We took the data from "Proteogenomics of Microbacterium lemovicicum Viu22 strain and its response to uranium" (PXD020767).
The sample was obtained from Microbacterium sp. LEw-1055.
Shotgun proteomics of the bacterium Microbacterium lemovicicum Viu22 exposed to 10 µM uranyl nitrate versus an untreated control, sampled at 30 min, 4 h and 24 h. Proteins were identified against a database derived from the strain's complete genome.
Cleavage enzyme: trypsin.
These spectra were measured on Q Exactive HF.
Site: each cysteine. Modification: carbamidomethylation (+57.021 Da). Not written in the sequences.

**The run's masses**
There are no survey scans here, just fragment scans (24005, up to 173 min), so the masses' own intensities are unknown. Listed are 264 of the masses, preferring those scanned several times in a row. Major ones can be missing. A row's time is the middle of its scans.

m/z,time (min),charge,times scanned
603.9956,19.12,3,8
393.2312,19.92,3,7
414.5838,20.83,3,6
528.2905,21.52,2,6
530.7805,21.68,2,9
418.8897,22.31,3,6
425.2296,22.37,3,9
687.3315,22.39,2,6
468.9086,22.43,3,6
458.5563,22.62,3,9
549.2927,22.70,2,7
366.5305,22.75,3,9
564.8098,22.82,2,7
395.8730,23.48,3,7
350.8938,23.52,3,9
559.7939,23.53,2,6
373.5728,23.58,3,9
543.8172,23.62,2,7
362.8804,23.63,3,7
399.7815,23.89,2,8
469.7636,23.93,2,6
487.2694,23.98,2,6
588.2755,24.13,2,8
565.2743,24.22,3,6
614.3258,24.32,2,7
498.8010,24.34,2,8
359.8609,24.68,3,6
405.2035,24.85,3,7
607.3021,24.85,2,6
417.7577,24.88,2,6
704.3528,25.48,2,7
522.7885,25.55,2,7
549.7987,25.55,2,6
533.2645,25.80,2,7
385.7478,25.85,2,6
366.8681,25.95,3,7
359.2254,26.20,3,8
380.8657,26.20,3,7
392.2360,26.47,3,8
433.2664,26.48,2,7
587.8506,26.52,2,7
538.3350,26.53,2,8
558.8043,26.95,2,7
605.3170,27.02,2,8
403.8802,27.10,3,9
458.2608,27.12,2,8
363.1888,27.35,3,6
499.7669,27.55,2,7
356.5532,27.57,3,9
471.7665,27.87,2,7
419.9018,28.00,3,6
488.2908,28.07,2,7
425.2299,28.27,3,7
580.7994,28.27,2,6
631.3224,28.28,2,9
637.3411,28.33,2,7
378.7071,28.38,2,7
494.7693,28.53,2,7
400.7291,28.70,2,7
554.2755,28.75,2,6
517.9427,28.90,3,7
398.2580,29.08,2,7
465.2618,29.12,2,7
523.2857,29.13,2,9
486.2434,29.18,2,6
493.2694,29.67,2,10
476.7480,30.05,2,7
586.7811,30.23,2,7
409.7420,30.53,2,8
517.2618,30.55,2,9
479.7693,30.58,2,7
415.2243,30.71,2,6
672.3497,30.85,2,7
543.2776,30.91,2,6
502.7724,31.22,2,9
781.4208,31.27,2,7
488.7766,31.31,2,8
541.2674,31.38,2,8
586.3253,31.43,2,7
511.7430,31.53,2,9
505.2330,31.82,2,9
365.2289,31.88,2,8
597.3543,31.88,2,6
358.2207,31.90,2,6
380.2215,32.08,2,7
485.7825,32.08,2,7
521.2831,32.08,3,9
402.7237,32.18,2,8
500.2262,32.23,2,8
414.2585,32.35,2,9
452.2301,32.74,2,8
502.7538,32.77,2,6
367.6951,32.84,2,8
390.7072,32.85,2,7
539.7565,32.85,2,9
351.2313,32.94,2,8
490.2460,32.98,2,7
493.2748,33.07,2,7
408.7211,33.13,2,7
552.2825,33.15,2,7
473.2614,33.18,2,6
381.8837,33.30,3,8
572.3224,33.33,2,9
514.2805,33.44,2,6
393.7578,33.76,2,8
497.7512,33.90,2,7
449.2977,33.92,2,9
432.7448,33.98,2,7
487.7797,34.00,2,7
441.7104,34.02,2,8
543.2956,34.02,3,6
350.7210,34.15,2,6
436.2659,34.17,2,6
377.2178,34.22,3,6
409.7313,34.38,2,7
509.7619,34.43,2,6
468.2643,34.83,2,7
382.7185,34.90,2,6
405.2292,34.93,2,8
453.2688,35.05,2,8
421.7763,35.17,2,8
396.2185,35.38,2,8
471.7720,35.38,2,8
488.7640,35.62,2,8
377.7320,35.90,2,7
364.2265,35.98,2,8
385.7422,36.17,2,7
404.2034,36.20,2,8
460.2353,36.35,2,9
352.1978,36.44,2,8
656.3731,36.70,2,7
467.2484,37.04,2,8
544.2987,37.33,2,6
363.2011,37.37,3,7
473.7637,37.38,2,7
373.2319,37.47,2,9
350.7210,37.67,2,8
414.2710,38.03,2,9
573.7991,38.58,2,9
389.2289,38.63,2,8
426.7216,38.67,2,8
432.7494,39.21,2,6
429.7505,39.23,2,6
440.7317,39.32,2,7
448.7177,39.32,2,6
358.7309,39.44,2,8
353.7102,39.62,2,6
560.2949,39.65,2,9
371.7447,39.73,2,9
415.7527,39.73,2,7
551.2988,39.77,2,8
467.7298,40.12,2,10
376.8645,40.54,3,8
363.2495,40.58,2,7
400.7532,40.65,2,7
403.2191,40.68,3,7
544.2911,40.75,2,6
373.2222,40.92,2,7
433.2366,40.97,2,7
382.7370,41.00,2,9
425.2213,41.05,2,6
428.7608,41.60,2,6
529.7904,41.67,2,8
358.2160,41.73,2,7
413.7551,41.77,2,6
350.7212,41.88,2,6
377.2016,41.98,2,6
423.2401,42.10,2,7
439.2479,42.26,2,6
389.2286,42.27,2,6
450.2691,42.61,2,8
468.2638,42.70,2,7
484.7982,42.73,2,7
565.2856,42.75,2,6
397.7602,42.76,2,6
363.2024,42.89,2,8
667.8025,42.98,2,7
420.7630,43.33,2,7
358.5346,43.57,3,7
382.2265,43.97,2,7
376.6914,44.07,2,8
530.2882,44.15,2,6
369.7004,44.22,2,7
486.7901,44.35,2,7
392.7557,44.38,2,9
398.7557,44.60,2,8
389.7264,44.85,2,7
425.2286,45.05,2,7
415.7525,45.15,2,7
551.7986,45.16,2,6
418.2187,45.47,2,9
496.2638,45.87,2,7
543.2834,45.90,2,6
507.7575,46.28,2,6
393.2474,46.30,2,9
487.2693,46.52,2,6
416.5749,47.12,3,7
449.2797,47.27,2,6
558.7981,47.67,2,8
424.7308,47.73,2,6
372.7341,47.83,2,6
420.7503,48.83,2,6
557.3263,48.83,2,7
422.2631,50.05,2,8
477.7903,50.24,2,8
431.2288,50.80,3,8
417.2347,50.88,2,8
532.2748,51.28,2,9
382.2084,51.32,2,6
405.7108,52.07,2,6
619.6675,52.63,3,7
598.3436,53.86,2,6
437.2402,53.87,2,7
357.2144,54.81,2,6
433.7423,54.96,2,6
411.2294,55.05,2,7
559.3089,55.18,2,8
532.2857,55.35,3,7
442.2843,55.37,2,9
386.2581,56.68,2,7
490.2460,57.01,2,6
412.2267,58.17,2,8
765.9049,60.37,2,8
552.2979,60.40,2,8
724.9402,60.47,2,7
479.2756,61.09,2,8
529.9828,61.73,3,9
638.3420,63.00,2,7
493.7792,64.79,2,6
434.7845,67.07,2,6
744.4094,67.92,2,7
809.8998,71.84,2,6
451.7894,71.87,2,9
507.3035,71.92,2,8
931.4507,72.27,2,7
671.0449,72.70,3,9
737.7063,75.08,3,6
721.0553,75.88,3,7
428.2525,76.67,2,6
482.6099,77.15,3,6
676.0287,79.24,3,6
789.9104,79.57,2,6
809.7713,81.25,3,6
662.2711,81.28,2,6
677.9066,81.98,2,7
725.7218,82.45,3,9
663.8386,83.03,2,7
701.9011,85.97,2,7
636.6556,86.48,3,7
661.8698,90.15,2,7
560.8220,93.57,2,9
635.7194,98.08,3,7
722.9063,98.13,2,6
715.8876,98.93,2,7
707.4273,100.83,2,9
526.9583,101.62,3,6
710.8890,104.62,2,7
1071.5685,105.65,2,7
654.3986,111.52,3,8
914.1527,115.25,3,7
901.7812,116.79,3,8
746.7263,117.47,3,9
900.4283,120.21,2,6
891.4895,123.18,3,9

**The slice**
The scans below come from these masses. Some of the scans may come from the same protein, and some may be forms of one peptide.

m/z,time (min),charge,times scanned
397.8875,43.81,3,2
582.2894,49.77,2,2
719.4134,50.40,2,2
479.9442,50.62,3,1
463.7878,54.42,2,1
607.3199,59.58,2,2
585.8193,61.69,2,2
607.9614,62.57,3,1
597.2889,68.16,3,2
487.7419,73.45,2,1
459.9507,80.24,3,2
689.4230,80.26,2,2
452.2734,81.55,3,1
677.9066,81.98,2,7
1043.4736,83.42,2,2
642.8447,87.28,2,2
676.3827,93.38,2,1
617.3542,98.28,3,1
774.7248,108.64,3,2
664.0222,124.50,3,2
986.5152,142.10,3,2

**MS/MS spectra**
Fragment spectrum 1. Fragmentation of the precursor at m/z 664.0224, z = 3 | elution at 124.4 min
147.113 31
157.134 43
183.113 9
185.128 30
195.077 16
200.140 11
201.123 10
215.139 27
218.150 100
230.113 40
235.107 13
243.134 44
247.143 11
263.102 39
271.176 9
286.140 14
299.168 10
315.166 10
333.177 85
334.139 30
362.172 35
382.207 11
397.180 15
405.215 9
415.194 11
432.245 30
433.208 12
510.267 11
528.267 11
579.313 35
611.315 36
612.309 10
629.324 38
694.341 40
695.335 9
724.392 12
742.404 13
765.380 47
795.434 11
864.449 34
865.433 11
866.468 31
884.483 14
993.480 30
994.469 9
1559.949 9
Assignments:
- y1+, 147.113
- y2+, 218.150
- y3+, 333.177
- y4+, 432.245
- y5+, 579.313
- y6+, 694.341
- y7+, 765.380
- y8+, 864.449
- y9+, 993.480
- b2+, 230.113
- b5+, 415.194
- b7+, 629.324
- b8+, 742.404
- b10+, 884.483
- y2-H2O+, 200.140
- y2-NH3+, 201.123
- y3-H2O+, 315.166
- b5-H2O+, 397.180
- b6-H2O+, 510.267
- b7-H2O+, 611.315
- b8-H2O+, 724.392
- b9-H2O+, 795.434
- b10-H2O+, 866.468
- int(AI-CO), 157.134
- int(AI), 185.128
- int(IT), 215.139
- int(DF-CO), 235.107
- int(LE), 243.134
- int(FV), 247.143
- int(DF), 263.102
- int(VAD), 286.140
- int(ADF), 334.139
- int(DFV), 362.172
- int(VADF), 433.208
Peptide candidates:
* TQGGAITLAALEVADFVDAK, 99%

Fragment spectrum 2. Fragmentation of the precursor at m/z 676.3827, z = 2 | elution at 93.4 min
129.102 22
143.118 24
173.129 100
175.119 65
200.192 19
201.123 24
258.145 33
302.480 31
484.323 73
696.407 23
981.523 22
Assignments:
- y1+, 175.119
- y4+, 484.323
- y6+, 696.407
- b2+, 201.123
- b3+, 258.145
- a2+, 173.129
Peptide candidates:
* SLGLGDLPDVPLR, 99%

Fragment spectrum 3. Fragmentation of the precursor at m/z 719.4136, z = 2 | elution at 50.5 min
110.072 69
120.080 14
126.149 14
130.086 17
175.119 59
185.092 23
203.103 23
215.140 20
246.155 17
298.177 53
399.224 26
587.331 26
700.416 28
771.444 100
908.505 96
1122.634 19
Assignments:
- y1+, 175.119
- y5+, 587.331
- y6+, 700.416
- y7+, 771.444
- y8+, 908.505
- y10+, 1122.634
- b2+, 203.103
- b2-H2O+, 185.092
- b3-H2O+, 298.177
- b4-H2O+, 399.224
- int(TL), 215.140
- imm H, 110.072
Peptide candidates:
* TTLTLHAIANVQR, 99%

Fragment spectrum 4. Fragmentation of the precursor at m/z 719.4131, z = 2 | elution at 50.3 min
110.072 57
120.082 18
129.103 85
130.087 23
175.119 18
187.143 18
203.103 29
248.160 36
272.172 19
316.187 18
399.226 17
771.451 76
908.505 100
The same precursor as scan 3 and at about the same time. Shared peaks include scan 3's b2+, y1+, y7+ and y8+.
Assignments:
- y1+, 175.119
- y7+, 771.451
- y8+, 908.505
- b2+, 203.103
- b3+, 316.187
- b4-H2O+, 399.226
- imm H, 110.072
Peptide candidates:
* TTLTLHAIANVQR, 90%

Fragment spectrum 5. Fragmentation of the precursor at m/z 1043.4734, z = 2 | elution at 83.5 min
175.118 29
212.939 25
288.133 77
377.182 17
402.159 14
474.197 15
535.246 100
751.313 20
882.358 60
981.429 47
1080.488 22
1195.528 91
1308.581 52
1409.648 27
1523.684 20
Assignments:
- y1+, 175.118
- y5+, 535.246
- y7+, 751.313
- y8+, 882.358
- y9+, 981.429
- y10+, 1080.488
- y11+, 1195.528
- y13+, 1409.648
- y14+, 1523.684
- b4+, 377.182
- b3-H2O+, 288.133
- b5-H2O+, 474.197
- int(DANT), 402.159
Peptide candidates:
* GTFADANTIDVVMTDGSSER, 99%

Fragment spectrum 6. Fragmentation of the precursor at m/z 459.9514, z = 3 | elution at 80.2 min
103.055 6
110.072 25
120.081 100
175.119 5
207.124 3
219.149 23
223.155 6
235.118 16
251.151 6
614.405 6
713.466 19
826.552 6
Assignments:
- y1+, 175.119
- y6+, 614.405
- y7+, 713.466
- y8+, 826.552
- a2+, 219.149
- int(PH-CO), 207.124
- int(HI-CO), 223.155
- int(PH), 235.118
- int(HI), 251.151
- imm H, 110.072
- imm F, 120.081
Peptide candidates:
* FVAPHIVAALALR, 90%

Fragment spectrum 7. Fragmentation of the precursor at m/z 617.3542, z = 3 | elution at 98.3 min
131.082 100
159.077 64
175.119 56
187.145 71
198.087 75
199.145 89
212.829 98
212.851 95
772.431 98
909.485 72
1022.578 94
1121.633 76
Assignments:
- y1+, 175.119
- y7+, 772.431
- y8+, 909.485
- y9+, 1022.578
- y10+, 1121.633
- b2+, 159.077
- b3-H2O+, 198.087
- a2+, 131.082
- int(VV), 199.145
Peptide candidates:
* ASGTTIVVVLHDLNLAAR, 90%

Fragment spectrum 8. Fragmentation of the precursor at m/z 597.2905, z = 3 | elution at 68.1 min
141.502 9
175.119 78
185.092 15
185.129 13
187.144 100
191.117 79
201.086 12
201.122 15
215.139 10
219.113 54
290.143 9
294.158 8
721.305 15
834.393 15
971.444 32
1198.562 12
Assignments:
- y1+, 175.119
- y2+, 290.143
- y6+, 721.305
- y7+, 834.393
- y8+, 971.444
- y11+, 1198.562
- b2+, 219.113
- a2+, 191.117
- int(LA), 185.129
- int(AE), 201.086
Peptide candidates:
* FAEMLAGVHLNTSEDR, 90%

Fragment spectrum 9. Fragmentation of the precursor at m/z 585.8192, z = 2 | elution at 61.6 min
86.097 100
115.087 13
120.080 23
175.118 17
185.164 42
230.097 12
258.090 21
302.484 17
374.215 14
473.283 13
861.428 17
Assignments:
- y1+, 175.118
- y4+, 374.215
- y5+, 473.283
- y8+, 861.428
- a2+, 185.164
- int(PC-CO), 230.097
- int(PC), 258.090
- imm L/I, 86.097
Peptide candidates:
* VIPCLDVAAGR, 90%
Source protein: Imidazole glycerol phosphate synthase subunit HisF (hisF, A0A2T7WHL2, Microbacterium testaceum)

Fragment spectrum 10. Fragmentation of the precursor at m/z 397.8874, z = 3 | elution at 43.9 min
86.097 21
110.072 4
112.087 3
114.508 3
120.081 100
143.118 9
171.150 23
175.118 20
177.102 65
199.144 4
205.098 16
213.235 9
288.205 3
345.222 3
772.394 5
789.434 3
Assignments:
- y1+, 175.118
- y2+, 288.205
- y6+, 789.434
- b2+, 205.098
- y6-NH3+, 772.394
- a2+, 177.102
- int(VV-CO), 171.150
- int(VV), 199.144
- imm L/I, 86.097
- imm R-NH3, 112.087
- imm F, 120.081
Peptide candidates:
* GFVVTDERLR, 90%

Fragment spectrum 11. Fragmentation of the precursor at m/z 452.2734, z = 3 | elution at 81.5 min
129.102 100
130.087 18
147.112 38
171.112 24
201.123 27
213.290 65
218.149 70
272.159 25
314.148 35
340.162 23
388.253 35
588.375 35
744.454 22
Assignments:
- y1+, 147.112
- y2+, 218.149
- y4+, 388.253
- y6+, 588.375
- y8+, 744.454
- b4+, 314.148
- y1-H2O+, 129.102
- y1-NH3+, 130.087
- y2-NH3+, 201.123
- int(LG), 171.112
- int(SLA), 272.159
Peptide candidates:
* AGANAILGVSLAVAK, 90%

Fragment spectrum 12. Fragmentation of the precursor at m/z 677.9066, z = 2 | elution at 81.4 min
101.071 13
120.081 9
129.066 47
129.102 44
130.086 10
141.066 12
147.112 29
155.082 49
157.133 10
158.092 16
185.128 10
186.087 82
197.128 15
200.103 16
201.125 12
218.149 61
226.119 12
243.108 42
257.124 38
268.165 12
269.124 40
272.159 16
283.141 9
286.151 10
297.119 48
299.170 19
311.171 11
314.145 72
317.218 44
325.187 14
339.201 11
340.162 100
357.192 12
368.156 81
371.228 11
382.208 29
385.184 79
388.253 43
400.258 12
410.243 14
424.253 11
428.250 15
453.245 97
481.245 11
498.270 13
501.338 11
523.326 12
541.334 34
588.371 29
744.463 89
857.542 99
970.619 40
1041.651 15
The same neutral mass as scan 11, at another charge and at about the same time. The peaks in common include scan 11's b4+, y1+, y2+, y4+, y6+ and y8+.
Assignments:
- y1+, 147.112
- y2+, 218.149
- y3+, 317.218
- y4+, 388.253
- y5+, 501.338
- y6+, 588.371
- y8+, 744.463
- y9+, 857.542
- y10+, 970.619
- y11+, 1041.651
- b2+, 129.066
- b3+, 200.103
- b4+, 314.145
- b5+, 385.184
- b6+, 498.270
- y1-H2O+, 129.102
- y1-NH3+, 130.086
- y2-NH3+, 201.125
- y4-NH3+, 371.228
- b4-NH3+, 297.119
- b5-NH3+, 368.156
- b6-NH3+, 481.245
- a2+, 101.071
- a4+, 286.151
- int(AI-CO), 157.133
- int(AN-CO), 158.092
- int(AI), 185.128
- int(AN), 186.087
- int(GAN), 243.108
- int(ANA), 257.124
- int(SLA), 272.159
- int(NAI), 299.170
Peptide candidates:
* AGANAILGVSLAVAK, 99%

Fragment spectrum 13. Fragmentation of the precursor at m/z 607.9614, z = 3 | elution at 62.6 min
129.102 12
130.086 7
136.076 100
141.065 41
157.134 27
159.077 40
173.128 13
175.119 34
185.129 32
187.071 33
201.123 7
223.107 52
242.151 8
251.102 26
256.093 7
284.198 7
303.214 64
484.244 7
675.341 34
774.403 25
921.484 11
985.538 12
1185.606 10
Assignments:
- y1+, 175.119
- y2+, 303.214
- y6+, 675.341
- y7+, 774.403
- y8+, 921.484
- b2+, 187.071
- b3-H2O+, 256.093
- a2+, 159.077
- int(VT-CO), 173.128
- int(VT), 201.123
- int(SY-CO), 223.107
- int(SY), 251.102
- imm Y, 136.076
Peptide candidates:
* GESYVTTYFVGEADKR, 90%

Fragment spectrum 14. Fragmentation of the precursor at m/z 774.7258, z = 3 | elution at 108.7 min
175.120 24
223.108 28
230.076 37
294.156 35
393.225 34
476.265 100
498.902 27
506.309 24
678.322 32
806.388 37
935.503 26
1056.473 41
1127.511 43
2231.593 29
Assignments:
- y1+, 175.120
- y4+, 476.265
- y6+, 678.322
- y7+, 806.388
- y9+, 1056.473
- y10+, 1127.511
- b3+, 294.156
- b4+, 393.225
- b5+, 506.309
- b9+, 935.503
- int(ND), 230.076
Peptide candidates:
* GVHVITVNDFLASYQSDLMGR, 99%

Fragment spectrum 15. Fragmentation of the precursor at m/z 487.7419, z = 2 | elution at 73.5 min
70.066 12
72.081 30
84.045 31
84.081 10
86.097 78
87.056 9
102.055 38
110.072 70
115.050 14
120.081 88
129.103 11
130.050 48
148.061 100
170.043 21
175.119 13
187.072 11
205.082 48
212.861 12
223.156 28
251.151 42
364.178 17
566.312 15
Assignments:
- y1+, 148.061
- y2+, 205.082
- b2+, 251.151
- b5+, 566.312
- y1-H2O+, 130.050
- y2-H2O+, 187.072
- b3-H2O+, 364.178
- a2+, 223.156
- int(GG-CO), 87.056
- int(GG), 115.050
- imm E-H2O, 84.045
- imm L/I, 86.097
- imm E, 102.055
- imm H, 110.072
- imm F, 120.081
Peptide candidates:
* HLMLAFGGE, 99%

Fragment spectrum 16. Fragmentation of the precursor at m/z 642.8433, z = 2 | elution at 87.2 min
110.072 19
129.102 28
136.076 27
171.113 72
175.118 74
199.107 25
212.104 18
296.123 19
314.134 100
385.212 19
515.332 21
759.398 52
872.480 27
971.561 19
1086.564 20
Assignments:
- y1+, 175.118
- y5+, 515.332
- y7+, 759.398
- y8+, 872.480
- b2+, 199.107
- b3+, 314.134
- b3-H2O+, 296.123
- a2+, 171.113
Peptide candidates:
* PTDVLDELAGVR, 99%

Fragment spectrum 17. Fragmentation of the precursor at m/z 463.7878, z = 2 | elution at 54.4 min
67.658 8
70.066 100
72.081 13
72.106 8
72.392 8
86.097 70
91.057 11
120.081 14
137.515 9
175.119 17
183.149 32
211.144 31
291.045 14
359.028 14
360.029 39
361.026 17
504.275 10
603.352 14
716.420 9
Assignments:
- y1+, 175.119
- y4+, 504.275
- y5+, 603.352
- y6+, 716.420
- b2+, 211.144
- a2+, 183.149
- imm P, 70.066
- imm V, 72.081
- imm L/I, 86.097
Peptide candidates:
* LPLVTEVR, 99%

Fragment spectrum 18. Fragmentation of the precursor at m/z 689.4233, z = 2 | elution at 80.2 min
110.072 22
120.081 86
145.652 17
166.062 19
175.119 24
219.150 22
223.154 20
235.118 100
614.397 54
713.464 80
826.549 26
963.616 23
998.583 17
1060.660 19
The same neutral mass as scan 6, in a different charge state and at about the same time. Recurring here: scan 6's y1+, y6+, y7+ and y8+.
Assignments:
- y1+, 175.119
- y6+, 614.397
- y7+, 713.464
- y8+, 826.549
- y9+, 963.616
- y10+, 1060.660
- a2+, 219.150
- int(PH), 235.118
- imm H, 110.072
- imm F, 120.081
Peptide candidates:
* FVAPHIVAALALR, 99%

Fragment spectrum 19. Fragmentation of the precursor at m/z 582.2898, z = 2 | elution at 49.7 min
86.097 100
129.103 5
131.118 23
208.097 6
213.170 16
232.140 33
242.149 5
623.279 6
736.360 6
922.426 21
Assignments:
- y2+, 232.140
- y5+, 623.279
- y6+, 736.360
- y8+, 922.426
- b2+, 242.149
- imm L/I, 86.097
Peptide candidates:
* IQGEIEFDGR, 90%

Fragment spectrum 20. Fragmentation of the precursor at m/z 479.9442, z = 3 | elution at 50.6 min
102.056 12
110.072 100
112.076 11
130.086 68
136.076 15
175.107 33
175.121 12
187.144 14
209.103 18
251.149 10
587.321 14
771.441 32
The same neutral mass as scan 3, at another charge and at about the same time. The peaks in common include scan 3's y1+, y5+ and y7+.
Assignments:
- y1+, 175.121
- y5+, 587.321
- y7+, 771.441
- a2+, 175.107
- int(HA), 209.103
- int(LH), 251.149
- imm H, 110.072
Peptide candidates:
* TTLTLHAIANVQR, 90%

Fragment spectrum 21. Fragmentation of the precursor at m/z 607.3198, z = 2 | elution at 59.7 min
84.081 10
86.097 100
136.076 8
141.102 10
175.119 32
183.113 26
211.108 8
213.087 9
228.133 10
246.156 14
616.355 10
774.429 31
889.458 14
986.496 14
Assignments:
- y1+, 175.119
- y5+, 616.355
- y7+, 774.429
- y8+, 889.458
- y9+, 986.496
- b2+, 228.133
- b2-NH3+, 211.108
- int(PD), 213.087
- imm L/I, 86.097
Peptide candidates:
* LNPDGTGWVVR, 99%
Source protein: Uncharacterized protein (NMQ05_08205, A0ACD4BA74, Microbacterium maritypicum)

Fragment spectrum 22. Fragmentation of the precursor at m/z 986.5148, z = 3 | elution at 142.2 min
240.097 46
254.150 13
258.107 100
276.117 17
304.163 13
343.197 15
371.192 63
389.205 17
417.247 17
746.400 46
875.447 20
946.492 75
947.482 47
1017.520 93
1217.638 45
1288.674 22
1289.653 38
Assignments:
- y2+, 304.163
- y3+, 417.247
- y6+, 746.400
- y7+, 875.447
- y8+, 946.492
- y9+, 1017.520
- y11+, 1217.638
- y12+, 1288.674
- b3+, 276.117
- b4+, 389.205
- b3-H2O+, 258.107
- b4-H2O+, 371.192
- int(ALAS), 343.197
Peptide candidates:
* STSIPLSVTAQAEEAALASLAAESELLER, 90%

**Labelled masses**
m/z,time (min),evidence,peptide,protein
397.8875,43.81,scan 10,GFVVTDERLR,-
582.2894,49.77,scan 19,IQGEIEFDGR,-
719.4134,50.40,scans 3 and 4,TTLTLHAIANVQR,-
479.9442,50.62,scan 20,TTLTLHAIANVQR,-
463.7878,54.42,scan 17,LPLVTEVR,-
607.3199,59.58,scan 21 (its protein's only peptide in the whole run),LNPDGTGWVVR,Uncharacterized protein (A0ACD4BA74) (rests on one peptide)
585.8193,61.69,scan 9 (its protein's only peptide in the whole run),VIPCLDVAAGR,hisF (rests on one peptide)
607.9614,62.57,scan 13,GESYVTTYFVGEADKR,-
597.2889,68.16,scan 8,FAEMLAGVHLNTSEDR,-
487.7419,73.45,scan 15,HLMLAFGGE,-
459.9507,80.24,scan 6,FVAPHIVAALALR,-
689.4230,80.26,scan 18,FVAPHIVAALALR,-
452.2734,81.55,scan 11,AGANAILGVSLAVAK,-
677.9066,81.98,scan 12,AGANAILGVSLAVAK,-
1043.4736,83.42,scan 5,GTFADANTIDVVMTDGSSER,-
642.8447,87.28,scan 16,PTDVLDELAGVR,-
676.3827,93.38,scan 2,SLGLGDLPDVPLR,-
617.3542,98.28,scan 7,ASGTTIVVVLHDLNLAAR,-
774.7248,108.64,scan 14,GVHVITVNDFLASYQSDLMGR,-
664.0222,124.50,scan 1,TQGGAITLAALEVADFVDAK,-
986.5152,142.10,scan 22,STSIPLSVTAQAEEAALASLAAESELLER,-